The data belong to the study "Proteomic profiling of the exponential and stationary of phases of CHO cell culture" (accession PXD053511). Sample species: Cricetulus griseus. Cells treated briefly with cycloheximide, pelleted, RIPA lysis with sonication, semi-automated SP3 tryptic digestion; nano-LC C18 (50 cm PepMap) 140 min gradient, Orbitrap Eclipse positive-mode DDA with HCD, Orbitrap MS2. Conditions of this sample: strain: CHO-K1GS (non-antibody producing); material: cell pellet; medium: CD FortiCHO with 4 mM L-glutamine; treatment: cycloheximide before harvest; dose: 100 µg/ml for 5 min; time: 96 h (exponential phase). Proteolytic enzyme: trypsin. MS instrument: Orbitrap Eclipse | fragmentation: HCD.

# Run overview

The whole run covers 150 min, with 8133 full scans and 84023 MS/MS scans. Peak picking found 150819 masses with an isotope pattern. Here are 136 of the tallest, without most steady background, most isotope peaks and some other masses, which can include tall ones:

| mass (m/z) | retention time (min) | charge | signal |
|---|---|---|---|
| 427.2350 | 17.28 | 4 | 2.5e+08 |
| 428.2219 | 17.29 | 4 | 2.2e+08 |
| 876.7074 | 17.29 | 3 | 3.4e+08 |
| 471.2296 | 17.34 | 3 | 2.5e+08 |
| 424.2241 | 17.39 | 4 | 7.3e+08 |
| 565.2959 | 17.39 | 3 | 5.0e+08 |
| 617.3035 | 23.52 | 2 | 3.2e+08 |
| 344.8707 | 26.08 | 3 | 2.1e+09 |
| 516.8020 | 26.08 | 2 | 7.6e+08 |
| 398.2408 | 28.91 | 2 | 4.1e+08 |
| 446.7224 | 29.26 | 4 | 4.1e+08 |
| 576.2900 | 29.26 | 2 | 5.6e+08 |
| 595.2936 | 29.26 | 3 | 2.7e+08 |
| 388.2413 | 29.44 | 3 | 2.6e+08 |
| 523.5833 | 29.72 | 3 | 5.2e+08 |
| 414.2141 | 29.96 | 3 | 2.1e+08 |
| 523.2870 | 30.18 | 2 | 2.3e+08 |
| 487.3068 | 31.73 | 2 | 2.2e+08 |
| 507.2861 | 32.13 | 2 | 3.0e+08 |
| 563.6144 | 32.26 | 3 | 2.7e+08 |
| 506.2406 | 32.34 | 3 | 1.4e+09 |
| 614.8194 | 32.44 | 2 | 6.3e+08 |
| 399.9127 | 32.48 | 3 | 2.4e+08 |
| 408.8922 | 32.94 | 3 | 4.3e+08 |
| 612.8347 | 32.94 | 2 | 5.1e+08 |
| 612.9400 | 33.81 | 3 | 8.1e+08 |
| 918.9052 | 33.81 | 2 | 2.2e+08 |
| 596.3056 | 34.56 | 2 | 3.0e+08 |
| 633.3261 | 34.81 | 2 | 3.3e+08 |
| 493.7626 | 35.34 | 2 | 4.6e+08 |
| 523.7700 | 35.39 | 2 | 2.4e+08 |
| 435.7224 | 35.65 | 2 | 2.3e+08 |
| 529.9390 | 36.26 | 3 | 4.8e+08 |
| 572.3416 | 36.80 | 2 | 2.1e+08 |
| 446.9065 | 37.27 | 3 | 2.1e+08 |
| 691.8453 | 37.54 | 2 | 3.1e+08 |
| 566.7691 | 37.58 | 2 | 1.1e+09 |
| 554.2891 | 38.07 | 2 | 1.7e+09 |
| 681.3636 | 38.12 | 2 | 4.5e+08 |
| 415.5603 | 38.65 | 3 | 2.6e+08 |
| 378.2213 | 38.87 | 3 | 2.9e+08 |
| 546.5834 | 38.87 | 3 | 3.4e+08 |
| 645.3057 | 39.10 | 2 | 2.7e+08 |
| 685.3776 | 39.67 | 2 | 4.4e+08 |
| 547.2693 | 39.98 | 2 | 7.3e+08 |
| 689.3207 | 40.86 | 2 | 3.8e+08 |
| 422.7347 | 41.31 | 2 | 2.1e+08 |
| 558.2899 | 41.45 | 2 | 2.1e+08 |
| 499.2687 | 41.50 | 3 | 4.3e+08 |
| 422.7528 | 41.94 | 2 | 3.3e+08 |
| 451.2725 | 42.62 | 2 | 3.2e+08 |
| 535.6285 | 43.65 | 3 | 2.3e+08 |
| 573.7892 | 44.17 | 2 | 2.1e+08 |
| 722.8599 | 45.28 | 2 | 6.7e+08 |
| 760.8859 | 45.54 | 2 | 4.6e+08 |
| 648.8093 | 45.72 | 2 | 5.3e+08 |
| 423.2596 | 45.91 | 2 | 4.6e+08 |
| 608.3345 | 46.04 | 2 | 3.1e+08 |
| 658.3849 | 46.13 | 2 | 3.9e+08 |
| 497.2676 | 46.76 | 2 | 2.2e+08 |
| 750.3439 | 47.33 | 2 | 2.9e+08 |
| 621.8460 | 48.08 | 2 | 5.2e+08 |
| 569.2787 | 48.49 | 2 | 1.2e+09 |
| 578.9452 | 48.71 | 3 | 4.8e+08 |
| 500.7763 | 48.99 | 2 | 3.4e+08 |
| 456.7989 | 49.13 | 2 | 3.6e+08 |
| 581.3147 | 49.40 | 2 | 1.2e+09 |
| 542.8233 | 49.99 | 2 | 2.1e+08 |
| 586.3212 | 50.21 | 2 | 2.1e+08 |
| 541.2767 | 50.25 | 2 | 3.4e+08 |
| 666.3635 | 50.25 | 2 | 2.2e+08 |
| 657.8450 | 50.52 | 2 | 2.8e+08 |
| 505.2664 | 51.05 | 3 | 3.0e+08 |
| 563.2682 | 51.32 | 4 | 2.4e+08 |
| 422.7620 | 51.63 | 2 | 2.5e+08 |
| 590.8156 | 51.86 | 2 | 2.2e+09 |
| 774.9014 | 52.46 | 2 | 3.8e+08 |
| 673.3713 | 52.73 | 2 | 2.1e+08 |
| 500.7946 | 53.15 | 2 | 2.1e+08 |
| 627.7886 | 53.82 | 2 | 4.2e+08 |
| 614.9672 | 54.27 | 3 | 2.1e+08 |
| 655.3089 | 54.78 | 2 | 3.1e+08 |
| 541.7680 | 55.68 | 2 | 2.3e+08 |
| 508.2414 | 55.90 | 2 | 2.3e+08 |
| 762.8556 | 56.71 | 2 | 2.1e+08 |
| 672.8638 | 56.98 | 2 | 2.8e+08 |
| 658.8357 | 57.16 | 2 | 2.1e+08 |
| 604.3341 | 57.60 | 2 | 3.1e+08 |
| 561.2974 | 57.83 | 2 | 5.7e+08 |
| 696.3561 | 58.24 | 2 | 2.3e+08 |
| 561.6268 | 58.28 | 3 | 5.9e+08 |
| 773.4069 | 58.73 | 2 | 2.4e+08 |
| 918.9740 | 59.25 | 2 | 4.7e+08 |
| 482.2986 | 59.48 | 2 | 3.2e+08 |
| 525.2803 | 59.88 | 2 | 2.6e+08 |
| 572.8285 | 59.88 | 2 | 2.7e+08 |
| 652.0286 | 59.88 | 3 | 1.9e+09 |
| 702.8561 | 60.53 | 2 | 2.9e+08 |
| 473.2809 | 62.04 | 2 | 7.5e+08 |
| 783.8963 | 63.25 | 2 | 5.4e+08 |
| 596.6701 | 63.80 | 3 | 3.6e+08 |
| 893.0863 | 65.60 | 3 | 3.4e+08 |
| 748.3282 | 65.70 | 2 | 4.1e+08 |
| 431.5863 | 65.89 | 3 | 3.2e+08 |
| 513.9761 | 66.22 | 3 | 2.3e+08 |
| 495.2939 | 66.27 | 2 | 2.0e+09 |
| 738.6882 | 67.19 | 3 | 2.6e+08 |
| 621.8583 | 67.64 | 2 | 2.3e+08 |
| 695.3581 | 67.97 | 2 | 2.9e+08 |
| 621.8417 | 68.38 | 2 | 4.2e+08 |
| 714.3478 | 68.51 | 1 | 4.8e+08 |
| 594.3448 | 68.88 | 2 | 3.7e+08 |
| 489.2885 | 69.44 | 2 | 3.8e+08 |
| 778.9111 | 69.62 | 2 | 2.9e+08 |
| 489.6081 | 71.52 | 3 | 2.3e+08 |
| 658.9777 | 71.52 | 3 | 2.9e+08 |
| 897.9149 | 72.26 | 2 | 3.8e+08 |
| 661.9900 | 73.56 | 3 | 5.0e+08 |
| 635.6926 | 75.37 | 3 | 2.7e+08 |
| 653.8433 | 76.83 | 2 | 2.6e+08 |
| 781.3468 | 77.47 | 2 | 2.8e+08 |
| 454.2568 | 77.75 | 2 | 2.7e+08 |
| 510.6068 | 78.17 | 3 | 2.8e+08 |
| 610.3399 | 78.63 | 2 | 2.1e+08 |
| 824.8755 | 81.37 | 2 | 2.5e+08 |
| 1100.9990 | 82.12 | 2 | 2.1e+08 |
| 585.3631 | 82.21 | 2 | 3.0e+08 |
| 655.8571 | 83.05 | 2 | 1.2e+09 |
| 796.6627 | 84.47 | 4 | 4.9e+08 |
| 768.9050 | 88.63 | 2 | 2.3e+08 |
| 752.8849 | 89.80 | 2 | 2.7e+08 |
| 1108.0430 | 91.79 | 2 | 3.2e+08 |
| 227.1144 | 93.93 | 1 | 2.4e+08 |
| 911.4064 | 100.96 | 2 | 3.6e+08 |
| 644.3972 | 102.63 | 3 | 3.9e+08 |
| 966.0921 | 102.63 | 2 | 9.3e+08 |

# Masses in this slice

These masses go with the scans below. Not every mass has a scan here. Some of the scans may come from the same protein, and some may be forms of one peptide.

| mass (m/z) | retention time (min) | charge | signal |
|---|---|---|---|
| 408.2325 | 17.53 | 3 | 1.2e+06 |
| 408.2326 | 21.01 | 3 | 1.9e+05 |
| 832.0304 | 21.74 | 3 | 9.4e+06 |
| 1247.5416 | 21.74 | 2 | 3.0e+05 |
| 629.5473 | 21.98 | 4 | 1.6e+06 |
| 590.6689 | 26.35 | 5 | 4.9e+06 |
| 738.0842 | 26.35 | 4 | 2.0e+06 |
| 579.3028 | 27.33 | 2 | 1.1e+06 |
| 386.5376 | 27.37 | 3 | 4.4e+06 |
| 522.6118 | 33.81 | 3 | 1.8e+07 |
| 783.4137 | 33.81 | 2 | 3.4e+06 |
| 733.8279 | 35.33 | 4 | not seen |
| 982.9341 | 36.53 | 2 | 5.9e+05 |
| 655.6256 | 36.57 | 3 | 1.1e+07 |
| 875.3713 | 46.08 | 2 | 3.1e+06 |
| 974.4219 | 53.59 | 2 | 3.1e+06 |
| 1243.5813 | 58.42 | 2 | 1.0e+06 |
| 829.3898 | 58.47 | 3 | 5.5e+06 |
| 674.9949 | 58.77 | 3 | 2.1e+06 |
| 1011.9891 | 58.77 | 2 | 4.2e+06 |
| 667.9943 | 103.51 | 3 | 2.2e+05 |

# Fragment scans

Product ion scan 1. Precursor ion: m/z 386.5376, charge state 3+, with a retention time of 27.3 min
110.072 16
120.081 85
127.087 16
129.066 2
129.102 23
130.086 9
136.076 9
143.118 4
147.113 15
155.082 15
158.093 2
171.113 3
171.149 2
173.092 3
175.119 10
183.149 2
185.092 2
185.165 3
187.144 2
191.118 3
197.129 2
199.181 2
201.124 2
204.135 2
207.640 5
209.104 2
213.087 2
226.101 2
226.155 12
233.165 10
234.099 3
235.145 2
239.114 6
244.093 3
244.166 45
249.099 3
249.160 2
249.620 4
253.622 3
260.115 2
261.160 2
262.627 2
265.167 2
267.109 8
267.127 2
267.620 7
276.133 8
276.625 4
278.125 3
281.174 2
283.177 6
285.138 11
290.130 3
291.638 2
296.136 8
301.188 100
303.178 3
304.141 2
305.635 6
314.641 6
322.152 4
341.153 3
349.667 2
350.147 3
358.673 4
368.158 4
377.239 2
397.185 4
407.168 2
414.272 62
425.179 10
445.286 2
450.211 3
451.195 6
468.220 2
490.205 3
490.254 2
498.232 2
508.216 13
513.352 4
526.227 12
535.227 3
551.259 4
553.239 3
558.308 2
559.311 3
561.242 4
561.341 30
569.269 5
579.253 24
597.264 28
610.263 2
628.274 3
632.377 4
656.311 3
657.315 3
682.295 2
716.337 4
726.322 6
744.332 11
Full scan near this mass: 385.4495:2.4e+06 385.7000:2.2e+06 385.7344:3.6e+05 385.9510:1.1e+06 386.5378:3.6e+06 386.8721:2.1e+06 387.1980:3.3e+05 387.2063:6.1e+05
Top hit: GTHETAFLGPK
Confidence: very strong
Close rivals: none found
From: PC4 and SFRS1-interacting protein (Psip1, A0A061IJB5)
Identified fragments: 110.07 [imm H], 120.08 [imm F], 127.09 [int GP-CO], 129.10 [y1-H2O+], 130.09 [y1-NH3+], 143.12 [int LG-CO], 147.11 [y1+], 155.08 [int GP], 171.11 [int LG], 173.09 [int TA], 207.64 [y4++], 226.16 [y2-H2O+], 233.17 [int FL-CO], 239.11 [int TH], 244.17 [y2+], 249.10 [int HE-H2O], 261.16 [int FL], 267.11 [int HE], 278.13 [b3-H2O+], 281.17 [y5++], 283.18 [y3-H2O+], 290.13 [b6-H2O++], 296.14 [b3+], 301.19 [y3+], 350.15 [int THE-H2O], 368.16 [int THE], 397.19 [a4+], 407.17 [b4-H2O+], 414.27 [y4+], 425.18 [b4+], 498.23 [a5+], 508.22 [b5-H2O+], 526.23 [b5+], 561.34 [y5+], 569.27 [a6+], 579.25 [b6-H2O+], 597.26 [b6+], 632.38 [y6+], 716.34 [a7+], 726.32 [b7-H2O+], 744.33 [b7+]

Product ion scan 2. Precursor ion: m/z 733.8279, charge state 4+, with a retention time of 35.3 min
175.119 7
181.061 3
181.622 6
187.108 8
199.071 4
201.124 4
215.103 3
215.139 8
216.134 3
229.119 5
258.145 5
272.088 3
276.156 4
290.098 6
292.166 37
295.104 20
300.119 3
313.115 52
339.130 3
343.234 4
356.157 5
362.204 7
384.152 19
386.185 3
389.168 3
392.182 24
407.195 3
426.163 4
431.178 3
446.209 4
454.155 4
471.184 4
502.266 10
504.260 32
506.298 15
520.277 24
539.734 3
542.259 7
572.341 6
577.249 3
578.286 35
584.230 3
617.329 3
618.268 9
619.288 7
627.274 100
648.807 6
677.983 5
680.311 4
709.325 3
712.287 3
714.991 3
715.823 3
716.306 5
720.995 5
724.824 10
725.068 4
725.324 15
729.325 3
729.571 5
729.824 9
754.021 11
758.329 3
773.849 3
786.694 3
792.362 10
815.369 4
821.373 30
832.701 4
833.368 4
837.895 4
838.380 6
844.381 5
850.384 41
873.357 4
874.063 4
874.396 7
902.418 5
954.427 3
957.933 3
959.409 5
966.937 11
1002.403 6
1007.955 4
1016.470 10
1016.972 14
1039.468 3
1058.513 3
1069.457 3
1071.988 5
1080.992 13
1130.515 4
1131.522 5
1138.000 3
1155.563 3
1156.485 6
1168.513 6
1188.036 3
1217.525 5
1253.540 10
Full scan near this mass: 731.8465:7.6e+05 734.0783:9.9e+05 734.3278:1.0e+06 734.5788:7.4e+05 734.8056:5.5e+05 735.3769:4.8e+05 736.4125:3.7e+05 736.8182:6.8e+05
Top hit: (-17.03)-QSNASSDVEVEEKETVSKEDTDHEEK
Confidence: very strong
Close rivals: none found
From: PC4 and SFRS1-interacting protein (Psip1, A0A061IJB5)
Identified fragments: 181.06 [b2-H2O+], 199.07 [b2+], 258.15 [y2-H2O+], 272.09 [int SSD-H2O], 276.16 [y2+], 290.10 [int SSD], 295.10 [b3-H2O+], 313.12 [b3+], 356.16 [a4+], 384.15 [b4+], 389.17 [int SSDV], 431.18 [int SDVE], 454.16 [b5-NH3+], 471.18 [b5+], 542.26 [y4+], 677.98 [y17+++], 709.33 [y12++], 721.00 [y18+++], 729.33 [p-H2O++++], 729.57 [p-NH3++++], 729.82 [p-NH3++++ isotope], 754.02 [y19+++], 758.33 [y6+], 773.85 [y13++], 792.36 [y20+++], 821.37 [y21+++], 837.90 [y14++], 850.38 [y22+++], 873.36 [y7+], 874.06 [y23+++], 874.40 [y23+++ isotope], 902.42 [y15++], 957.93 [y16-H2O++], 966.94 [y16++], 1002.40 [y8+], 1007.96 [y17-NH3++], 1016.47 [y17++], 1016.97 [y17++ isotope], 1071.99 [y18-H2O++], 1080.99 [y18++], 1188.04 [y20++], 1217.53 [y10+]

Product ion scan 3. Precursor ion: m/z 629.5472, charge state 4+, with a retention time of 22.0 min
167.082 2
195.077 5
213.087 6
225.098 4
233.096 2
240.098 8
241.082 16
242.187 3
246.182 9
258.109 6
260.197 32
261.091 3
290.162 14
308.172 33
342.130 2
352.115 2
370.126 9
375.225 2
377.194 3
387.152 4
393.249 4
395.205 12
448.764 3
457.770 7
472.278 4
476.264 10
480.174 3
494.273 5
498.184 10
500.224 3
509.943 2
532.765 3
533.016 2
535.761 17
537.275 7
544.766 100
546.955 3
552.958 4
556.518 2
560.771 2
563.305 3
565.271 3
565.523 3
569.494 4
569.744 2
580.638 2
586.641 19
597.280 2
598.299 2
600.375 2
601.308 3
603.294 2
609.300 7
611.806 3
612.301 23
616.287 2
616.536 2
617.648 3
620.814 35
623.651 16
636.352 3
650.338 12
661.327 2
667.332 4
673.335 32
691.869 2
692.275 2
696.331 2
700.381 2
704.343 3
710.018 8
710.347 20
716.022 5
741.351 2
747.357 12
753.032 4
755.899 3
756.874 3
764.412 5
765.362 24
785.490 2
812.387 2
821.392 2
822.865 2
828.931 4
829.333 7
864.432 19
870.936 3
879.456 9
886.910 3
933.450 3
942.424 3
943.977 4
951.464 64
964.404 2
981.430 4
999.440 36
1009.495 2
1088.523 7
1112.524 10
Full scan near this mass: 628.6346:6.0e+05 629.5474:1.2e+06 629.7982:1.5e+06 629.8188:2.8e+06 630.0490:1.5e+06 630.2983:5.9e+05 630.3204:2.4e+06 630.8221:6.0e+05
Top hit: (-17.03)-QEEQMETEQQNKDEGKKPEVK
Confidence: very strong
Close rivals: none found
From: PC4 and SFRS1-interacting protein (Psip1, A0A061IJB5)
Identified fragments: 213.09 [a2+], 241.08 [b2+], 246.18 [y2+], 342.13 [a3+], 352.12 [b3-H2O+], 370.13 [b3+], 375.23 [y3+], 387.15 [int EEQ], 393.25 [y7++], 448.76 [y8-H2O++], 457.77 [y8++], 472.28 [y4+], 480.17 [b4-H2O+], 498.18 [b4+], 509.94 [y13+++], 552.96 [y14+++], 586.64 [y15+++], 600.38 [y5+], 636.35 [y11++], 673.34 [y17+++], 691.87 [y12-NH3++], 700.38 [y12++], 716.02 [y18+++], 755.90 [y13-NH3++], 764.41 [y13++], 785.49 [y7+], 828.93 [y14++], 870.94 [y15-NH3++], 879.46 [y15++], 943.98 [y16++], 1009.50 [y17++]
Looks chimeric with: GIHSVDSSTDIK, charge 2, m/z 629.82; its peaks: 260.20 [y2+], 308.17 [b3+], 395.21 [b4+], 494.27 [b5+], 563.31 [y5+], 609.30 [b6+], 650.34 [y6+], 696.33 [b7+], 765.36 [y7+], 864.43 [y8+], 951.46 [y9+], 999.44 [b10+], 1088.52 [y10+], 1112.52 [b11+]

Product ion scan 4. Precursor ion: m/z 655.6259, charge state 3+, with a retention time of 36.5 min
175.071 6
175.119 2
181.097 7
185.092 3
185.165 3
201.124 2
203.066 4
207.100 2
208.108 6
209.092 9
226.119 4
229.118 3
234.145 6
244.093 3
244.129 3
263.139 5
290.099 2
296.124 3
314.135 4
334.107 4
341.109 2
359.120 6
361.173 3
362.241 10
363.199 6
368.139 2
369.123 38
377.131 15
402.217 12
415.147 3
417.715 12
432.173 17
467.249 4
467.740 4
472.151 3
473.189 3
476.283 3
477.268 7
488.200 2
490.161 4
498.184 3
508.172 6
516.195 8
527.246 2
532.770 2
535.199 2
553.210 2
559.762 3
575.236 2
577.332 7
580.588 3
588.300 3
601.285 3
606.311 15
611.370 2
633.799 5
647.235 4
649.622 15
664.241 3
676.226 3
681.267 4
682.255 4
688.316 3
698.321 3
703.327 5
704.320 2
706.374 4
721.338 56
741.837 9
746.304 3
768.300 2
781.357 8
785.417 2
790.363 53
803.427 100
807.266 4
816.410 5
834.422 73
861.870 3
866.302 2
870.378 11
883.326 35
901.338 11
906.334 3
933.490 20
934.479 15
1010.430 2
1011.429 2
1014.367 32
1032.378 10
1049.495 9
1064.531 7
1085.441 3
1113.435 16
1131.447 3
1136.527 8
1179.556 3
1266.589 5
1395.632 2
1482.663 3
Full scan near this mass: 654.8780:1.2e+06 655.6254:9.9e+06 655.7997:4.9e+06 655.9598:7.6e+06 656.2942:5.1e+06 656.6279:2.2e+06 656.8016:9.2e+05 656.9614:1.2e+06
Top hit: QPC(+57.02)PSESDMVIDEDKSK
Confidence: very strong
Close rivals: none found
From: PC4 and SFRS1-interacting protein (Psip1, A0A061IJB5)
Identified fragments: 185.09 [int PS], 201.12 [int ID-CO], 203.07 [int SD], 208.11 [b2-H2O+], 209.09 [b2-NH3+], 226.12 [b2+], 229.12 [int ID], 234.15 [y2+], 244.13 [int DK], 296.12 [int PSE-H2O], 314.14 [int PSE], 334.11 [int SDM], 361.17 [y6++], 362.24 [y3+], 368.14 [b3-H2O+], 369.12 [b3-NH3+], 417.72 [y7++], 467.25 [y8++], 473.19 [int IDED], 477.27 [y4+], 488.20 [int DEDK], 516.20 [int PSESD], 527.25 [y14+++], 532.77 [y9++], 553.21 [b5-NH3+], 580.59 [y15+++], 588.30 [y5-H2O+], 606.31 [y5+], 633.80 [y11++], 647.24 [int PSESDM], 649.62 [p-H2O+++], 681.27 [b6-H2O+], 682.26 [b6-NH3+], 698.32 [y12++], 703.33 [y6-H2O+], 721.34 [y6+], 741.84 [y13++], 768.30 [b7-H2O+], 781.36 [y14-H2O++], 790.36 [y14++], 816.41 [y7-H2O+], 834.42 [y7+], 861.87 [y15-NH3++], 870.38 [y15++], 883.33 [b8-H2O+], 901.34 [b8+], 933.49 [y8+], 1014.37 [b9-H2O+], 1032.38 [b9+], 1064.53 [y9+], 1113.44 [b10-H2O+], 1131.45 [b10+], 1179.56 [y10+], 1266.59 [y11+], 1395.63 [y12+], 1482.66 [y13+]
Looks chimeric with: SSSDMPETITSR, charge 2, m/z 655.80; its peaks: 175.07 [b2+], 175.12 [y1+], 363.20 [y3+], 377.13 [b4+], 476.28 [y4+], 508.17 [b5+], 577.33 [y5+], 706.37 [y6+], 803.43 [y7+], 1049.50 [y9+], 1136.53 [y10+]

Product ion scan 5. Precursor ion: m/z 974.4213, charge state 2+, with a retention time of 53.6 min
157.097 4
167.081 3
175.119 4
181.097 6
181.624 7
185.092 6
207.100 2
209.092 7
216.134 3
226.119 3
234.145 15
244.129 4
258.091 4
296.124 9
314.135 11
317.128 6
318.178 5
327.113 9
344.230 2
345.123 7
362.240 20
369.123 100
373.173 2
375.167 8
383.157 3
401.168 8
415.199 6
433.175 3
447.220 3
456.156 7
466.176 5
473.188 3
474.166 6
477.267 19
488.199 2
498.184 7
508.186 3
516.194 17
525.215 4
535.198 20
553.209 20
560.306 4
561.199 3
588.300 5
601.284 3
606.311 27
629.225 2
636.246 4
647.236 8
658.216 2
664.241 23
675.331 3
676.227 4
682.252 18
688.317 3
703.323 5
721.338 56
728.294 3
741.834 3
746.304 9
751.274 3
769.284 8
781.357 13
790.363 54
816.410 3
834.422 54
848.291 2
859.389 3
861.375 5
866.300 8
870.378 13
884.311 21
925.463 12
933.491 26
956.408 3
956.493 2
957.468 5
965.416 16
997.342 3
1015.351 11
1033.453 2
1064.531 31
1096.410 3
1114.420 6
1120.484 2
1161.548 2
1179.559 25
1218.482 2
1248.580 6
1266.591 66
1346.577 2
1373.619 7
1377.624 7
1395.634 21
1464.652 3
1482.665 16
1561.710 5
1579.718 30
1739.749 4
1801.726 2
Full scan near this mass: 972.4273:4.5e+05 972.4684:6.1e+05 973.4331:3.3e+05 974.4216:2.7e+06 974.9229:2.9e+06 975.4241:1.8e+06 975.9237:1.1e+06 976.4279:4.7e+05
Relative to scan 4, the neutral mass is about 17.03 Da lighter. The peaks in common include scan 4's y9+, y10+, y11+, y12+, y13+, y13++, y14++ and y15++. Moved by the same mass: that scan's b2+ to 209.09, b8+ to 884.31, b9+ to 1015.35, b10+ to 1114.42.
Top hit: (-17.03)-QPC(+57.02)PSESDMVIDEDKSK
Confidence: very strong
Close rivals: none found
From: PC4 and SFRS1-interacting protein (Psip1, A0A061IJB5)
Identified fragments: 157.10 [int PS-CO], 167.08 [int PS-H2O], 181.10 [a2+], 185.09 [int PS], 209.09 [b2+], 216.13 [y2-H2O+], 234.15 [y2+], 244.13 [int DK], 258.09 [int PC(+57.02)], 296.12 [int PSE-H2O], 314.14 [int PSE], 327.11 [int C(+57.02)PS-H2O], 344.23 [y3-H2O+], 345.12 [int C(+57.02)PS], 362.24 [y3+], 369.12 [b3+], 373.17 [int EDK], 401.17 [int PSES], 433.18 [int SDMV], 466.18 [b4+], 473.19 [int IDED], 474.17 [int C(+57.02)PSE], 477.27 [y4+], 488.20 [int DEDK], 516.19 [int PSESD], 525.22 [a5+], 535.20 [b5-H2O+], 553.21 [b5+], 588.30 [y5-H2O+], 606.31 [y5+], 647.24 [int PSESDM], 664.24 [b6-H2O+], 682.25 [b6+], 703.32 [y6-H2O+], 721.34 [y6+], 741.83 [y13++], 751.27 [b7-H2O+], 769.28 [b7+], 781.36 [y14-H2O++], 790.36 [y14++], 816.41 [y7-H2O+], 834.42 [y7+], 861.38 [y15-H2O++], 866.30 [b8-H2O+], 870.38 [y15++], 884.31 [b8+], 933.49 [y8+], 965.42 [p-H2O++], 997.34 [b9-H2O+], 1015.35 [b9+], 1064.53 [y9+], 1096.41 [b10-H2O+], 1114.42 [b10+], 1161.55 [y10-H2O+], 1179.56 [y10+], 1248.58 [y11-H2O+], 1266.59 [y11+], 1377.62 [y12-H2O+], 1395.63 [y12+], 1464.65 [y13-H2O+], 1482.67 [y13+], 1561.71 [y14-H2O+], 1579.72 [y14+], 1739.75 [y15+], 1801.73 [b16+]

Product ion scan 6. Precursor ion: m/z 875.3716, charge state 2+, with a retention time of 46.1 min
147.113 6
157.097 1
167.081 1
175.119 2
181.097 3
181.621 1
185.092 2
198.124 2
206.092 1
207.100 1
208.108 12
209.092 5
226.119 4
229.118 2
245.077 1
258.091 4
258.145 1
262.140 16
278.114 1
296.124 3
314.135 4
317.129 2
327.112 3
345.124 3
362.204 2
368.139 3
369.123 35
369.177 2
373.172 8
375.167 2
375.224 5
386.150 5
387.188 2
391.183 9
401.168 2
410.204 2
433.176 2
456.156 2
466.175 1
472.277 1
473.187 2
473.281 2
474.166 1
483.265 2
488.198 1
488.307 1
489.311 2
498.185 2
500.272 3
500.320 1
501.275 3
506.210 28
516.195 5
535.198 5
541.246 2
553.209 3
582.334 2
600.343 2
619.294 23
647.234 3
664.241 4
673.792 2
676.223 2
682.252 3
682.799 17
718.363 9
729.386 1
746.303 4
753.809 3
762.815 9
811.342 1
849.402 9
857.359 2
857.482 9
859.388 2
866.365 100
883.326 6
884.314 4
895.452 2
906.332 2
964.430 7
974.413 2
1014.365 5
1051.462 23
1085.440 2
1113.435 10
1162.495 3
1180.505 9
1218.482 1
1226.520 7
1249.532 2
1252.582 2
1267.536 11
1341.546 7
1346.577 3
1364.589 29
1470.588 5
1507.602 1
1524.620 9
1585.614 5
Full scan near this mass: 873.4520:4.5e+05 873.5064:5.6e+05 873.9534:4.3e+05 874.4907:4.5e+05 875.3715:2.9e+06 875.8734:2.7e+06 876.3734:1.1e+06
Compared with scan 4, this peptide measures about 215.13 Da lighter. Recurring here: that scan's b2+. Moved by the same mass: that scan's y3+ to 147.11 (y1+ here), y4+ to 262.14 (y2+ here), y5+ to 391.18 (y3+ here), y6+ to 506.21 (y4+ here), y7+ to 619.29 (y5+ here).
Top hit: QPC(+57.02)PSESDMVIDEDK
Confidence: very strong
Close rivals: none found
From: PC4 and SFRS1-interacting protein (Psip1, A0A061IJB5)
Identified fragments: 147.11 [y1+], 157.10 [int PS-CO], 167.08 [int PS-H2O], 185.09 [int PS], 198.12 [a2+], 208.11 [b2-H2O+], 209.09 [b2-NH3+], 226.12 [b2+], 229.12 [int ID], 245.08 [int DE], 258.09 [int PC(+57.02)], 262.14 [y2+], 296.12 [int PSE-H2O], 314.14 [int PSE], 327.11 [int C(+57.02)PS-H2O], 345.12 [int C(+57.02)PS], 368.14 [b3-H2O+], 369.12 [b3-NH3+], 373.17 [y3-H2O+], 386.15 [b3+], 391.18 [y3+], 401.17 [int PSES], 433.18 [int SDMV], 466.18 [b4-NH3+], 473.19 [int IDED], 474.17 [int C(+57.02)PSE], 488.20 [y4-H2O+], 506.21 [y4+], 516.20 [int PSESD], 553.21 [b5-NH3+], 619.29 [y5+], 647.23 [int PSESDM], 673.79 [y12-H2O++], 682.25 [b6-NH3+], 682.80 [y12++], 718.36 [y6+], 753.81 [y13-H2O++], 762.82 [y13++], 811.34 [y14++], 849.40 [y7+], 866.37 [p-H2O++], 883.33 [b8-H2O+], 884.31 [b8-NH3+], 964.43 [y8+], 1014.37 [b9-H2O+], 1051.46 [y9+], 1113.44 [b10-H2O+], 1162.50 [y10-H2O+], 1180.51 [y10+], 1226.52 [b11-H2O+], 1249.53 [y11-H2O+], 1267.54 [y11+], 1341.55 [b12-H2O+], 1346.58 [y12-H2O+], 1364.59 [y12+], 1470.59 [b13-H2O+], 1507.60 [y13-NH3+], 1524.62 [y13+], 1585.61 [b14-H2O+]

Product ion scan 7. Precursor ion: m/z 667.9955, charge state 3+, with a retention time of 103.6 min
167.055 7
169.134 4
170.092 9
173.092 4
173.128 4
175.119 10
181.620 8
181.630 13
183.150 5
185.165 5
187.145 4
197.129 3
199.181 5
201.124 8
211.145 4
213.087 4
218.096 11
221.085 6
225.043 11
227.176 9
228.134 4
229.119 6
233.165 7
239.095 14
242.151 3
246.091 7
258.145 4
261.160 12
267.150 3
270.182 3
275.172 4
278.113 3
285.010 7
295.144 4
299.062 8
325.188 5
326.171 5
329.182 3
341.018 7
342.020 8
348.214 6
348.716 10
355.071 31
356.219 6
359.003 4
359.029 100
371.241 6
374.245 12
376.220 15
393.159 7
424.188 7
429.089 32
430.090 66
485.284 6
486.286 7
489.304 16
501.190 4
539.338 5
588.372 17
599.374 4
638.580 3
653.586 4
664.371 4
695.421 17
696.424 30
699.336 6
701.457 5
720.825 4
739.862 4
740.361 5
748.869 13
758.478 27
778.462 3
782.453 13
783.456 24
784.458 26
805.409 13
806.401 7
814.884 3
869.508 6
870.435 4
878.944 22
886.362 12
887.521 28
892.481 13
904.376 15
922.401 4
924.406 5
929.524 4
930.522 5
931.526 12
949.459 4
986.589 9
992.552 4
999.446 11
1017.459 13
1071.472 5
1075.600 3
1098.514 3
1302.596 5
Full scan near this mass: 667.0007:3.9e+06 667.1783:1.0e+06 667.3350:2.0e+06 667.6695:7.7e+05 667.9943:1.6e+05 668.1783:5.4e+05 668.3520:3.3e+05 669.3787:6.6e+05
Top hit: NMFLVGEGDSVITQVLNK with a calcium ion in place of two protons (+37.947 Da) (unlocalised)
Confidence: very weak
Close rivals: none found
From: PC4 and SFRS1-interacting protein (Psip1, A0A061IJB5), if the peptide is right
Identified fragments: 218.10 [a2+], 246.09 [b2+], 261.16 [y2+], 374.25 [y3+], 393.16 [b3+], 699.34 [y13++], 739.86 [y14-H2O++], 740.36 [y14-NH3++], 748.87 [y14++], 805.41 [y15++], 870.44 [y16-NH3++], 878.94 [y16++]

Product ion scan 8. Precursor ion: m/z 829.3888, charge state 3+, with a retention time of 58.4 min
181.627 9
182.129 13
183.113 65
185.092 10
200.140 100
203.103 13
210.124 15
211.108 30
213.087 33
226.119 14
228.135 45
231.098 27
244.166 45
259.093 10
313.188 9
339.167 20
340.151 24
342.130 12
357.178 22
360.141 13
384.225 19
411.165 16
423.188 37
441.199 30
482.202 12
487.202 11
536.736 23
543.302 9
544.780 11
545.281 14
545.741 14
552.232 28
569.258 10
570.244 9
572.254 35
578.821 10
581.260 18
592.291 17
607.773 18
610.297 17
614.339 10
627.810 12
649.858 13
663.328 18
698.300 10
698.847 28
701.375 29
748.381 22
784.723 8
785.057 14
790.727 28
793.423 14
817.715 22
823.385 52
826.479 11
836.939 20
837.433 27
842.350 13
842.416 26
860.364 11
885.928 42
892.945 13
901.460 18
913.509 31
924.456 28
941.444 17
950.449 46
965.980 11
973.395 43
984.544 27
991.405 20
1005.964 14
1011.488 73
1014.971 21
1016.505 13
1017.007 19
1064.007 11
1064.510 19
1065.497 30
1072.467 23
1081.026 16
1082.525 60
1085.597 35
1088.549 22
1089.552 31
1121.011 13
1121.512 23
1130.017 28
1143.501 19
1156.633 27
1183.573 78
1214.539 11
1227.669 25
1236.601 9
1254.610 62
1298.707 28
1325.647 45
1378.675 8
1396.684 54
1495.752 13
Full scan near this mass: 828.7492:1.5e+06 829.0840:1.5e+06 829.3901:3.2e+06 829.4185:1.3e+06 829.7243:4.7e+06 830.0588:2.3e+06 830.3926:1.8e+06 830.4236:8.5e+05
Top hit: QVETEESGMVAAATASSNLKAS(+79.97)PK
Confidence: very strong
Close rivals: none found
From: PC4 and SFRS1-interacting protein (Psip1, A0A061IJB5)
Identified fragments: 200.14 [a2+], 203.10 [int ET-CO], 210.12 [b2-H2O+], 211.11 [b2-NH3+], 213.09 [int ET-H2O], 228.14 [b2+], 231.10 [int ET], 244.17 [y2+], 259.09 [int EE], 313.19 [y3-H3PO4+], 339.17 [b3-H2O+], 340.15 [b3-NH3+], 342.13 [int ETE-H2O], 357.18 [b3+], 360.14 [int ETE], 384.23 [y4-H3PO4+], 411.17 [y3+], 441.20 [b4-NH3+], 482.20 [y4+], 543.30 [y11-H3PO4++], 569.26 [b5-H2O+], 570.24 [b5-NH3+], 578.82 [y12-H3PO4++], 592.29 [y11++], 610.30 [y5+], 614.34 [y13-H3PO4++], 627.81 [y12++], 649.86 [y14-H3PO4++], 663.33 [y13++], 698.30 [b6-H2O+], 698.85 [y14++], 748.38 [y15++], 793.42 [y17-H3PO4++], 823.39 [p-H2O+++], 826.48 [y8-H3PO4+], 836.94 [y18-H3PO4++], 837.43 [y18-H3PO4++ isotope], 842.35 [b8-H2O+], 842.42 [y17++], 860.36 [b8+], 885.93 [y18++], 901.46 [y19-H3PO4++], 913.51 [y9-H3PO4+], 924.46 [y8+], 941.44 [y19-H2O++], 950.45 [y19++], 965.98 [y20-H3PO4++], 973.40 [b9-H2O+], 984.54 [y10-H3PO4+], 991.41 [b9+], 1005.96 [y20-H2O++], 1011.49 [y9+], 1014.97 [y20++], 1016.51 [y21-H3PO4++], 1017.01 [y21-H3PO4++ isotope], 1064.51 [y10-H2O+], 1065.50 [y21++], 1072.47 [b10-H2O+], 1081.03 [y22-H3PO4++], 1082.53 [y10+], 1085.60 [y11-H3PO4+], 1121.01 [y22-H2O++], 1121.51 [y22-NH3++], 1130.02 [y22++], 1143.50 [b11-H2O+], 1156.63 [y12-H3PO4+], 1183.57 [y11+], 1214.54 [b12-H2O+], 1227.67 [y13-H3PO4+], 1236.60 [y12-H2O+], 1254.61 [y12+], 1298.71 [y14-H3PO4+], 1325.65 [y13+], 1378.68 [y14-H2O+], 1396.68 [y14+], 1495.75 [y15+]

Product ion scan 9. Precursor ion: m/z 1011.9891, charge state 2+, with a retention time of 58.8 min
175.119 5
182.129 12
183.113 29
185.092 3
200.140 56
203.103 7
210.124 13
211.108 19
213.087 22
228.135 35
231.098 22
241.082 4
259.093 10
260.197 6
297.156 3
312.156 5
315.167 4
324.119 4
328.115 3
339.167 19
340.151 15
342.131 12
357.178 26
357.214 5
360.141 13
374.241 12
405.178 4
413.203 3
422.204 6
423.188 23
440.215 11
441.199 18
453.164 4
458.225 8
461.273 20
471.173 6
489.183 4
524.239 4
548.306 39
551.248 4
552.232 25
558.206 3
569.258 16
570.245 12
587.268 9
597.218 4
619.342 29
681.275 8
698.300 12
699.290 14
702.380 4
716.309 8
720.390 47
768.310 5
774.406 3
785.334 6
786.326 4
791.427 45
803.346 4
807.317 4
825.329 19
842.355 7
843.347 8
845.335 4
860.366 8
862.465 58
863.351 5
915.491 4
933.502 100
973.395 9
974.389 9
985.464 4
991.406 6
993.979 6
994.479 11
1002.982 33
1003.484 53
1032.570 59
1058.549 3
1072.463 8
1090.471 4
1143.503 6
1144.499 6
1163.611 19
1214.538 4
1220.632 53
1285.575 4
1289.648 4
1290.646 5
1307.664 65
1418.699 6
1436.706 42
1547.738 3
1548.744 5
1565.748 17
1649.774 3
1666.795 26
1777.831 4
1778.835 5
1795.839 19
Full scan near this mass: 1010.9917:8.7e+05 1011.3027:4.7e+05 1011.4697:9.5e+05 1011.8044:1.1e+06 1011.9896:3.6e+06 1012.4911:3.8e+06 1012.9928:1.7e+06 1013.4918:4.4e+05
Against scan 8, the neutral mass is about 463.18 Da lighter. Shared peaks include that scan's b2+, b3+, b8+ and b9+. Shifted by that mass: scan 8's y8+ to 461.27 (y4+ here), y9+ to 548.31 (y5+ here), y10+ to 619.34 (y6+ here), y11+ to 720.39 (y7+ here), y12+ to 791.43 (y8+ here).
Top hit: QVETEESGMVAAATASSNLK
Confidence: very strong
Close rivals: none found
From: PC4 and SFRS1-interacting protein (Psip1, A0A061IJB5)
Identified fragments: 200.14 [a2+], 203.10 [int ET-CO], 210.12 [b2-H2O+], 211.11 [b2-NH3+], 213.09 [int ET-H2O], 228.14 [b2+], 231.10 [int ET], 241.08 [int EE-H2O], 259.09 [int EE], 260.20 [y2+], 297.16 [int SNL-H2O], 315.17 [int SNL], 339.17 [b3-H2O+], 340.15 [b3-NH3+], 342.13 [int ETE-H2O], 357.18 [b3+], 357.21 [y3-NH3+], 360.14 [int ETE], 374.24 [y3+], 440.22 [b4-H2O+], 441.20 [b4-NH3+], 458.23 [b4+], 461.27 [y4+], 489.18 [int ETEE], 548.31 [y5+], 569.26 [b5-H2O+], 570.25 [b5-NH3+], 587.27 [b5+], 619.34 [y6+], 698.30 [b6-H2O+], 699.29 [b6-NH3+], 702.38 [y7-H2O+], 716.31 [b6+], 720.39 [y7+], 774.41 [y8-NH3+], 785.33 [b7-H2O+], 791.43 [y8+], 803.35 [b7+], 842.36 [b8-H2O+], 860.37 [b8+], 862.47 [y9+], 915.49 [y10-H2O+], 933.50 [y10+], 973.40 [b9-H2O+], 991.41 [b9+], 1002.98 [p-H2O++], 1003.48 [p-NH3++], 1032.57 [y11+], 1072.46 [b10-H2O+], 1090.47 [b10+], 1143.50 [b11-H2O+], 1144.50 [b11-H2O+ isotope], 1163.61 [y12+], 1214.54 [b12-H2O+], 1220.63 [y13+], 1285.58 [b13-H2O+], 1289.65 [y14-H2O+], 1290.65 [y14-NH3+], 1307.66 [y14+], 1418.70 [y15-H2O+], 1436.71 [y15+], 1547.74 [y16-H2O+], 1548.74 [y16-H2O+ isotope], 1565.75 [y16+], 1649.77 [y17-NH3+], 1666.80 [y17+], 1777.83 [y18-H2O+], 1778.84 [y18-H2O+ isotope], 1795.84 [y18+]

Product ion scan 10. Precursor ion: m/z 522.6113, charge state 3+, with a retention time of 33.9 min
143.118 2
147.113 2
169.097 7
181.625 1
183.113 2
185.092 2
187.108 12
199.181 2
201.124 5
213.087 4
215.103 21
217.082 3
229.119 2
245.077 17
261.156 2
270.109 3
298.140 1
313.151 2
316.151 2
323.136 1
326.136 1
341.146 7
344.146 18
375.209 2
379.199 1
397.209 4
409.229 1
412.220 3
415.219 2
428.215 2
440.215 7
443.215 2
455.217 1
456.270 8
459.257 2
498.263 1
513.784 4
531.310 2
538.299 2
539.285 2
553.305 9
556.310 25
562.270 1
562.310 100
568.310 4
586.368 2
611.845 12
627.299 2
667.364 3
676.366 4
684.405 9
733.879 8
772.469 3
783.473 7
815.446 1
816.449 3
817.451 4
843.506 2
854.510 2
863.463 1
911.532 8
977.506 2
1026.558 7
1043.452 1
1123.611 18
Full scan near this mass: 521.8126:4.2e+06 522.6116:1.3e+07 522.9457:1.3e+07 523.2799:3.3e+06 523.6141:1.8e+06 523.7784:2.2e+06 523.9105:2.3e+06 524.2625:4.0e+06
Top hit: VDEVPDGAVKPPTNK
Confidence: very strong
Close rivals: none found
From: PC4 and SFRS1-interacting protein (Psip1, A0A061IJB5)
Identified fragments: 147.11 [y1+], 185.09 [int PD-CO], 187.11 [a2+], 201.12 [int EV-CO], 213.09 [int PD], 215.10 [b2+], 217.08 [int DE-CO], 229.12 [int EV], 245.08 [int DE], 261.16 [y2+], 270.11 [int PDG], 313.15 [int PTN], 316.15 [a3+], 326.14 [b3-H2O+], 341.15 [int PDGA], 344.15 [b3+], 415.22 [a4+], 440.22 [int PDGAV], 443.22 [b4+], 456.27 [y9++], 459.26 [y4+], 513.78 [y10++], 538.30 [y5-H2O+], 539.29 [y5-NH3+], 553.31 [y11-H2O++], 556.31 [y5+], 562.31 [y11++], 568.31 [int PDGAVK], 611.85 [y12++], 667.36 [y13-H2O++], 676.37 [y13++], 684.41 [y6+], 733.88 [y14++], 783.47 [y7+], 854.51 [y8+], 911.53 [y9+], 1026.56 [y10+], 1123.61 [y11+]

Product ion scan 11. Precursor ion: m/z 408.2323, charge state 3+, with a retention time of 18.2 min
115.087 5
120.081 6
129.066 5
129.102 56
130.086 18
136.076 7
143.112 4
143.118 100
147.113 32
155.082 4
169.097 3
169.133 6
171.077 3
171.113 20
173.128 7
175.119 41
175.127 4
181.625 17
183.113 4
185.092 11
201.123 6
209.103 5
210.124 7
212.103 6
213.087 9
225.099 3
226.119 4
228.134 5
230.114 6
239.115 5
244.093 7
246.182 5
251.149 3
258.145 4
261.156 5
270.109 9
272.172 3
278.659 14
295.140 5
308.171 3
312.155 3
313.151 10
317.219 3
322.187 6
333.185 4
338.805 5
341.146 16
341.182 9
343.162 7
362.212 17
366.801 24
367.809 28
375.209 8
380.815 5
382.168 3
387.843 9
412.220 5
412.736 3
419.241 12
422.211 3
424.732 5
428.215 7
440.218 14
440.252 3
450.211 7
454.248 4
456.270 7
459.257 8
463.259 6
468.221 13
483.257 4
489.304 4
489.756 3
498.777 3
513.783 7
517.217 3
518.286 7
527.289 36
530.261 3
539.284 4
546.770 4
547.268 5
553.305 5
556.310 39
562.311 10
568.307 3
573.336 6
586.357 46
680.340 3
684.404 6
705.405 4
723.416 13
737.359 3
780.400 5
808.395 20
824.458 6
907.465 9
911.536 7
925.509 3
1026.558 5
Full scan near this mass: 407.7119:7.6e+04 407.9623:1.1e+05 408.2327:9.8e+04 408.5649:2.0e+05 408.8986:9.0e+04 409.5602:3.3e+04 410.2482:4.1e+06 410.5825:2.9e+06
Relative to scan 10, this peptide measures about 343.14 Da lighter. The peaks in common include scan 10's y4+, y5+, y6+, y9+, y9++, y10+, y10++ and y11++.
Top hit: VPDGAVKPPTNK
Confidence: very strong
Close rivals: none found
From: PC4 and SFRS1-interacting protein (Psip1, A0A061IJB5)
Identified fragments: 129.10 [y1-H2O+], 130.09 [y1-NH3+], 147.11 [y1+], 169.13 [a2+], 228.13 [int GAV], 244.09 [int DGA], 261.16 [y2+], 270.11 [int PDG], 278.66 [y5++], 295.14 [int PTN-H2O], 312.16 [b3+], 313.15 [int PTN], 341.15 [int PDGA], 343.16 [int DGAV], 375.21 [y11+++], 412.22 [a5+], 440.22 [b5+], 456.27 [y9++], 459.26 [y4+], 513.78 [y10++], 539.28 [b6+], 553.31 [y11-H2O++], 556.31 [y5+], 562.31 [y11++], 568.31 [int PDGAVK], 684.40 [y6+], 911.54 [y9+], 1026.56 [y10+]

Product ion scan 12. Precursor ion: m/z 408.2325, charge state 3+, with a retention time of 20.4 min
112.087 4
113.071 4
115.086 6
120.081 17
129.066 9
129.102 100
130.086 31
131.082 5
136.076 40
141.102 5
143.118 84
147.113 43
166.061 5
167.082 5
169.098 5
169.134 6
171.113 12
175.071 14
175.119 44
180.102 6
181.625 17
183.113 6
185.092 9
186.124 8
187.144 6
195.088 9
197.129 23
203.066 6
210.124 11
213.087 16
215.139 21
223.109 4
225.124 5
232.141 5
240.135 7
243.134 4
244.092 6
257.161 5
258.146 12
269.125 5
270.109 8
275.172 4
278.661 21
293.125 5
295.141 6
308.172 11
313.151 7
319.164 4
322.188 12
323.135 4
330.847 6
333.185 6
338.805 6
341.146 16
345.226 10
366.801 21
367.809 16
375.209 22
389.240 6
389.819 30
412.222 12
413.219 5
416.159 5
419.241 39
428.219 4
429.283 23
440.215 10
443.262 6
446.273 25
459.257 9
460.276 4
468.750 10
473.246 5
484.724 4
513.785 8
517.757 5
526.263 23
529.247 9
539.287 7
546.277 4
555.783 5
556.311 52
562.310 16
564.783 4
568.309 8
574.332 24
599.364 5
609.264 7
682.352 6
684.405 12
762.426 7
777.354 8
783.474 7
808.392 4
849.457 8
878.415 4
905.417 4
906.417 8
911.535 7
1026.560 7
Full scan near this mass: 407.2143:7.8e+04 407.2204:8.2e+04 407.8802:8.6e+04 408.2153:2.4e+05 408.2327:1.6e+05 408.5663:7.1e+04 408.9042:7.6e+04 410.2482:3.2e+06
The same precursor as scan 11, but 2 min later. Shared peaks include that scan's y5+, y5++, y6+, y9+, y10+, y10++, y11++ and y11+++.
Top hit: VPDGAVKPPTNK
Confidence: very strong
Close rivals: none found
From: PC4 and SFRS1-interacting protein (Psip1, A0A061IJB5)
Identified fragments: 129.10 [y1-H2O+], 130.09 [y1-NH3+], 131.08 [y2++], 147.11 [y1+], 169.13 [a2+], 197.13 [b2+], 244.09 [int DGA], 270.11 [int PDG], 278.66 [y5++], 295.14 [int PTN-H2O], 313.15 [int PTN], 341.15 [int PDGA], 375.21 [y11+++], 412.22 [a5+], 419.24 [y8-NH3++], 440.22 [b5+], 459.26 [y4+], 513.79 [y10++], 539.29 [b6+], 556.31 [y5+], 562.31 [y11++], 568.31 [int PDGAVK], 684.41 [y6+], 783.47 [y7+], 911.54 [y9+], 1026.56 [y10+]

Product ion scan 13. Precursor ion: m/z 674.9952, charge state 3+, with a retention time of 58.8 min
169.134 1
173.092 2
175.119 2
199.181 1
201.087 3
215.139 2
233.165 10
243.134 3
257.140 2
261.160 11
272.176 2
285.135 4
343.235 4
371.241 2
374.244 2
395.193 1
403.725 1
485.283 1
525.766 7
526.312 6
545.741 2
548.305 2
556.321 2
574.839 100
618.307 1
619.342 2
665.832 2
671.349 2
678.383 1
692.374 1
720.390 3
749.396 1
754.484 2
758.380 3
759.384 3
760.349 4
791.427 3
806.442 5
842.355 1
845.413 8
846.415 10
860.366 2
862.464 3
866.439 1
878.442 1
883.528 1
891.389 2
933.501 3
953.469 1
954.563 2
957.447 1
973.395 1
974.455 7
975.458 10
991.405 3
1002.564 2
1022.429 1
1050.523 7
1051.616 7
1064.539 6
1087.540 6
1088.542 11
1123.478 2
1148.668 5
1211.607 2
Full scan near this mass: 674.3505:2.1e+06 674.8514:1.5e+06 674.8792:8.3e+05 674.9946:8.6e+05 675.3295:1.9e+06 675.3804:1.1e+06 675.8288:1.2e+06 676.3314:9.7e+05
Same neutral mass as scan 9, at another charge and at about the same time. Recurring here: that scan's b9+, y3+, y5+, y6+, y7+, y8+, y9+ and y10+.
Top hit: QVETEESGMVAAATASSNLK
Confidence: strong
Close rivals: none found
From: PC4 and SFRS1-interacting protein (Psip1, A0A061IJB5)
Identified fragments: 374.24 [y3+], 548.31 [y5+], 619.34 [y6+], 720.39 [y7+], 791.43 [y8+], 842.36 [b8-H2O+], 860.37 [b8+], 862.46 [y9+], 933.50 [y10+], 973.40 [b9-H2O+], 991.41 [b9+]
Looks chimeric with: LFLESSDANPVR, charge 2, m/z 674.35; its peaks: 175.12 [y1+], 261.16 [b2+], 371.24 [y3+], 485.28 [y4+], 556.32 [y5+], 671.35 [y6+], 758.38 [y7+], 845.41 [y8+], 974.46 [y9+], 1087.54 [y10+]

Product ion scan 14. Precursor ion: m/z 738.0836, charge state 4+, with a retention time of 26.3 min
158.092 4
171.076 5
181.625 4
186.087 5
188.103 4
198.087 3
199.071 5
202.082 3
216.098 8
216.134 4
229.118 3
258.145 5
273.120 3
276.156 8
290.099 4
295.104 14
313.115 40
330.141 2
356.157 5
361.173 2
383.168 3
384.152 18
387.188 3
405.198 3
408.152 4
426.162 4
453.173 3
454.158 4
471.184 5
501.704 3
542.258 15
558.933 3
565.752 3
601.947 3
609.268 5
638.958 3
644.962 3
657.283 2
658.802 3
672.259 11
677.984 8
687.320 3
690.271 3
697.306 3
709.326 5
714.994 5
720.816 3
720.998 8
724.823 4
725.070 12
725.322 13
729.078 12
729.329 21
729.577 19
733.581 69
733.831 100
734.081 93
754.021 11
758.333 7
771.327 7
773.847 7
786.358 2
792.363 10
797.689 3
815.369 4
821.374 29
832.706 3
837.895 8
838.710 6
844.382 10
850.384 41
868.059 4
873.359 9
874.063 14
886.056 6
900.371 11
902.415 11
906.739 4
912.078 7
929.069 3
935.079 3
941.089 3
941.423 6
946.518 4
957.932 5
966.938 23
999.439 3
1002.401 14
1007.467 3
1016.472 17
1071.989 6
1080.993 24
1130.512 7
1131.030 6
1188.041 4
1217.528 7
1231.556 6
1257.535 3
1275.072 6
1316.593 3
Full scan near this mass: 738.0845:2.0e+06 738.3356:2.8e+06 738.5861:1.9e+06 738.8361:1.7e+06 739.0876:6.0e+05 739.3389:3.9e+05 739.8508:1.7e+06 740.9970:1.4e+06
Relative to scan 2, this peptide measures about 17.02 Da heavier. Shared peaks include scan 2's y18++, y18+++, y19+++, y20++, y20+++, y21+++, y22+++ and y23+++. Shifted by that mass: scan 2's b2+ to 216.10, b3+ to 330.14.
Top hit: QSNASSDVEVEEKETVSKEDTDHEEK
Confidence: very strong
Close rivals: none found
From: PC4 and SFRS1-interacting protein (Psip1, A0A061IJB5)
Identified fragments: 158.09 [int NA-CO], 186.09 [int NA], 188.10 [a2+], 198.09 [b2-H2O+], 199.07 [b2-NH3+], 202.08 [int SN], 216.10 [b2+], 216.13 [int SK], 229.12 [int VE], 258.15 [y2-H2O+], 273.12 [int SNA], 276.16 [y2+], 290.10 [int SSD], 313.12 [b3-NH3+], 330.14 [b3+], 383.17 [b4-H2O+], 384.15 [b4-NH3+], 387.19 [y3-H2O+], 405.20 [y3+], 471.18 [b5-NH3+], 501.70 [y8++], 542.26 [y4+], 558.93 [y14+++], 565.75 [y9++], 601.95 [y15+++], 609.27 [y10++], 644.96 [y16+++], 657.28 [y5+], 658.80 [y11++], 672.26 [b7-H2O+], 677.98 [y17+++], 690.27 [b7+], 709.33 [y12++], 721.00 [y18+++], 733.58 [p-H2O++++], 733.83 [p-NH3++++], 734.08 [p-NH3++++ isotope], 754.02 [y19+++], 758.33 [y6+], 771.33 [b8-H2O+], 773.85 [y13++], 792.36 [y20+++], 821.37 [y21+++], 837.90 [y14++], 850.38 [y22+++], 873.36 [y7+], 874.06 [y23+++], 900.37 [b9-H2O+], 902.42 [y15++], 912.08 [y24+++], 935.08 [b25+++], 941.09 [y25+++], 941.42 [y25+++ isotope], 957.93 [y16-H2O++], 966.94 [y16++], 999.44 [b10-H2O+], 1002.40 [y8+], 1007.47 [y17-H2O++], 1016.47 [y17++], 1071.99 [y18-H2O++], 1080.99 [y18++], 1188.04 [y20++], 1217.53 [y10+], 1231.56 [y21++], 1257.54 [b12-H2O+], 1275.07 [y22++], 1316.59 [y11+]

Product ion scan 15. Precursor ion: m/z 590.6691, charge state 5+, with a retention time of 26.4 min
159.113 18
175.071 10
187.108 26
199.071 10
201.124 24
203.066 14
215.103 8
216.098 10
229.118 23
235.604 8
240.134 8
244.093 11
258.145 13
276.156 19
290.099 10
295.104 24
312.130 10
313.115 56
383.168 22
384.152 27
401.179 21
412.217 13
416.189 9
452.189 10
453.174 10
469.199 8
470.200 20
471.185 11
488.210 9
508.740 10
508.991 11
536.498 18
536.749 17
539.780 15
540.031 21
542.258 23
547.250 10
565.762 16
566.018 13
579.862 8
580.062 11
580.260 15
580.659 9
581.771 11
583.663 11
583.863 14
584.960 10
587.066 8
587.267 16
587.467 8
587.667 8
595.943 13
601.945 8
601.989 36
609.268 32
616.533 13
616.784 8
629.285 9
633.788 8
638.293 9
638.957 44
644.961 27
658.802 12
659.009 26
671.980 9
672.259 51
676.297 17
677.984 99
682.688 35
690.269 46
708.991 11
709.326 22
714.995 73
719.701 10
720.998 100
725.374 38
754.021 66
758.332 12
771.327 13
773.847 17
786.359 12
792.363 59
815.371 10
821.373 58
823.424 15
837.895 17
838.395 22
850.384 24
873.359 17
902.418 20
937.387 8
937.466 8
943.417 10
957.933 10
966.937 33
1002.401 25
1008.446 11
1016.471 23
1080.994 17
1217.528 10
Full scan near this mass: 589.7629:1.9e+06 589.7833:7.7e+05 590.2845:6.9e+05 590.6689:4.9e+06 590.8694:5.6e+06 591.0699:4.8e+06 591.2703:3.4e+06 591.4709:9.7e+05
Same neutral mass as scan 14, at another charge and at about the same time. The peaks in common include scan 14's y17++, y17+++, y18++, y18+++, y19+++, y20+++, y21+++ and y22+++.
Top hit: QSNASSDVEVEEKETVSKEDTDHEEK
Confidence: very strong
Close rivals: none found
From: PC4 and SFRS1-interacting protein (Psip1, A0A061IJB5)
Identified fragments: 159.11 [int VS-CO], 175.07 [int SS], 187.11 [int VS], 199.07 [b2-NH3+], 201.12 [int TV], 203.07 [int SD], 215.10 [int DV], 216.10 [b2+], 229.12 [int VE], 258.15 [y2-H2O+], 276.16 [y2+], 290.10 [int SSD], 312.13 [b3-H2O+], 313.12 [b3-NH3+], 383.17 [b4-H2O+], 384.15 [b4-NH3+], 401.18 [b4+], 470.20 [b5-H2O+], 471.19 [b5-NH3+], 488.21 [b5+], 542.26 [y4+], 587.07 [p-H2O^5], 587.27 [p-NH3^5], 587.47 [p-NH3^5 isotope], 587.67 [p-NH3^5 2nd isotope], 601.95 [y15+++], 609.27 [y10++], 644.96 [y16+++], 658.80 [y11++], 672.26 [b7-H2O+], 677.98 [y17+++], 690.27 [b7+], 709.33 [y12++], 721.00 [y18+++], 754.02 [y19+++], 758.33 [y6+], 771.33 [b8-H2O+], 773.85 [y13++], 792.36 [y20+++], 821.37 [y21+++], 837.90 [y14++], 838.40 [y14++ isotope], 850.38 [y22+++], 873.36 [y7+], 902.42 [y15++], 957.93 [y16-H2O++], 966.94 [y16++], 1002.40 [y8+], 1016.47 [y17++], 1080.99 [y18++], 1217.53 [y10+]

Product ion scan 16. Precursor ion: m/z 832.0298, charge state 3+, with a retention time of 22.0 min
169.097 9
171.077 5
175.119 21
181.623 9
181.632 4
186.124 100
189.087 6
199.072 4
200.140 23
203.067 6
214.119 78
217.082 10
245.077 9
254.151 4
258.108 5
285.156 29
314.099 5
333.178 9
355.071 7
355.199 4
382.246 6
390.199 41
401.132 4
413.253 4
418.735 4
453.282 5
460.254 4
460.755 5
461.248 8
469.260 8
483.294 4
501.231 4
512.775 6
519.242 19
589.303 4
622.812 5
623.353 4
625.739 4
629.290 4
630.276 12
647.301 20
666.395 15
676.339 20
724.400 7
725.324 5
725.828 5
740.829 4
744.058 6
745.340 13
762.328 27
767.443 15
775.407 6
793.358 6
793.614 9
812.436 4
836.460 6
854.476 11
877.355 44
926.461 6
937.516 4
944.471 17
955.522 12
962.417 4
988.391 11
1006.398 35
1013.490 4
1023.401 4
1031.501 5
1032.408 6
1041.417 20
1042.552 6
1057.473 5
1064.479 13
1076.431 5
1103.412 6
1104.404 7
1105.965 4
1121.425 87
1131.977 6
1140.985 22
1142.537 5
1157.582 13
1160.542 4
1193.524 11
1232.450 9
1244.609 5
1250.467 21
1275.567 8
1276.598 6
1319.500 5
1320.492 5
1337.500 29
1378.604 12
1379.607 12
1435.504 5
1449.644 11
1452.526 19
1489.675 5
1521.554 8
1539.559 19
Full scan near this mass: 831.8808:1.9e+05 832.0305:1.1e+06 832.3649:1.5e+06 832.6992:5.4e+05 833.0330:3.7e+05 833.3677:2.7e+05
Top hit: NVAKPGVTSTSDSEDEDDQEGGEK
Confidence: very strong
Close rivals: none found
From: PC4 and SFRS1-interacting protein (Psip1, A0A061IJB5)
Identified fragments: 171.08 [int TS-H2O], 186.12 [a2+], 189.09 [int TS], 199.07 [int SE-H2O], 200.14 [int AK], 203.07 [int SD], 214.12 [b2+], 217.08 [int SE], 245.08 [int ED], 254.15 [int PGV], 258.11 [int QE], 285.16 [b3+], 333.18 [y3+], 355.20 [int PGVT], 382.25 [int KPGV], 390.20 [y4+], 413.25 [b4+], 418.74 [b9-H2O++], 469.26 [b10-H2O++], 501.23 [y5-H2O+], 512.78 [b11-H2O++], 519.24 [y5+], 622.81 [b13++], 625.74 [y11++], 629.29 [y6-H2O+], 630.28 [y6-NH3+], 647.30 [y6+], 666.40 [b7+], 762.33 [y7+], 767.44 [b8+], 836.46 [b9-H2O+], 854.48 [b9+], 877.36 [y8+], 937.52 [b10-H2O+], 955.52 [b10+], 988.39 [y9-H2O+], 1006.40 [y9+], 1032.41 [y20-H2O++], 1041.42 [y20++], 1042.55 [b11+], 1103.41 [y10-H2O+], 1104.40 [y10-NH3+], 1121.43 [y10+], 1131.98 [y22-H2O++], 1140.99 [y22++], 1157.58 [b12+], 1232.45 [y11-H2O+], 1244.61 [b13+], 1250.47 [y11+], 1319.50 [y12-H2O+], 1320.49 [y12-H2O+ isotope], 1337.50 [y12+], 1435.50 [y13-NH3+], 1452.53 [y13+], 1521.55 [y14-H2O+], 1539.56 [y14+]

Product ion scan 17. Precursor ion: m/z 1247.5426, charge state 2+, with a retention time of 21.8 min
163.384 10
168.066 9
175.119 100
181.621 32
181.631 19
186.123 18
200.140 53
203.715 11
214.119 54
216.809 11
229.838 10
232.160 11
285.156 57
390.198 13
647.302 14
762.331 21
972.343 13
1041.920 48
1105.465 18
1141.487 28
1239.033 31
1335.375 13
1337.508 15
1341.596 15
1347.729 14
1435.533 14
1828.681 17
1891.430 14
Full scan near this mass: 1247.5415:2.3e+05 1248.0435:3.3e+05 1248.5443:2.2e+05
The same neutral mass as scan 16, at another charge and at about the same time. The peaks in common include scan 16's b2+, b3+, y4+, y6+, y7+ and y12+.
Top hit: NVAKPGVTSTSDSEDEDDQEGGEK
Confidence: strong
Close rivals: none found
From: PC4 and SFRS1-interacting protein (Psip1, A0A061IJB5)
Identified fragments: 186.12 [a2+], 214.12 [b2+], 285.16 [b3+], 390.20 [y4+], 647.30 [y6+], 762.33 [y7+], 1105.47 [y21++], 1239.03 [p-NH3++], 1337.51 [y12+], 1828.68 [y17+]

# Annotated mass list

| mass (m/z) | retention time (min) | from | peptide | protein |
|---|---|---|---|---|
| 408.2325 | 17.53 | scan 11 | VPDGAVKPPTNK | Psip1 |
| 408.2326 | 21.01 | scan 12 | VPDGAVKPPTNK | Psip1 |
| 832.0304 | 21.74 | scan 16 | NVAKPGVTSTSDSEDEDDQEGGEK | Psip1 |
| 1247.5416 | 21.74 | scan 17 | NVAKPGVTSTSDSEDEDDQEGGEK | Psip1 |
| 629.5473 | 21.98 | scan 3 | (-17.03)-QEEQMETEQQNKDEGKKPEVK | Psip1 |
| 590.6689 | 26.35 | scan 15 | QSNASSDVEVEEKETVSKEDTDHEEK | Psip1 |
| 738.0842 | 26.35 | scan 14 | QSNASSDVEVEEKETVSKEDTDHEEK | Psip1 |
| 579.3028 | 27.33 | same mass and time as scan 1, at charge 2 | GTHETAFLGPK | Psip1 |
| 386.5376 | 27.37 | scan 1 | GTHETAFLGPK | Psip1 |
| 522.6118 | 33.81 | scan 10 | VDEVPDGAVKPPTNK | Psip1 |
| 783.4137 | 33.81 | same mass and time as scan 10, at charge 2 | VDEVPDGAVKPPTNK | Psip1 |
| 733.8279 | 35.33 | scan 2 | (-17.03)-QSNASSDVEVEEKETVSKEDTDHEEK | Psip1 |
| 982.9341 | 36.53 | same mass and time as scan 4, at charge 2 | QPC(+57.02)PSESDMVIDEDKSK | Psip1 |
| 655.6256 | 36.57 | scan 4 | QPC(+57.02)PSESDMVIDEDKSK | Psip1 |
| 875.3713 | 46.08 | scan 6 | QPC(+57.02)PSESDMVIDEDK | Psip1 |
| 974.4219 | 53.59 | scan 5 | (-17.03)-QPC(+57.02)PSESDMVIDEDKSK | Psip1 |
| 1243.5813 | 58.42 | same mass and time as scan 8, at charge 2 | QVETEESGMVAAATASSNLKAS(+79.97)PK | Psip1 |
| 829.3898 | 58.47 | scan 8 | QVETEESGMVAAATASSNLKAS(+79.97)PK | Psip1 |
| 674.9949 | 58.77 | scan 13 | QVETEESGMVAAATASSNLK | Psip1 |
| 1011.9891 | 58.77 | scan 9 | QVETEESGMVAAATASSNLK | Psip1 |
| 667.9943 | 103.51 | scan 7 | NMFLVGEGDSVITQVLNK, carrying a calcium ion in place of two protons (+37.947 Da) at an undetermined site (only a guess) | Psip1, if the peptide is right |

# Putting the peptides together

- Scans 1, 2, 3, 4, 5, 6, 8, 9, 10, 11, 12, 13, 14, 15, 16 and 17: 10 peptides of PC4 and SFRS1-interacting protein (Psip1, A0A061IJB5). These scans cover residues 25-39, 46-56, 101-126, 155-178, 201-217, 262-285 and 317-337 of its 529 residues. Scan 7 may belong here too.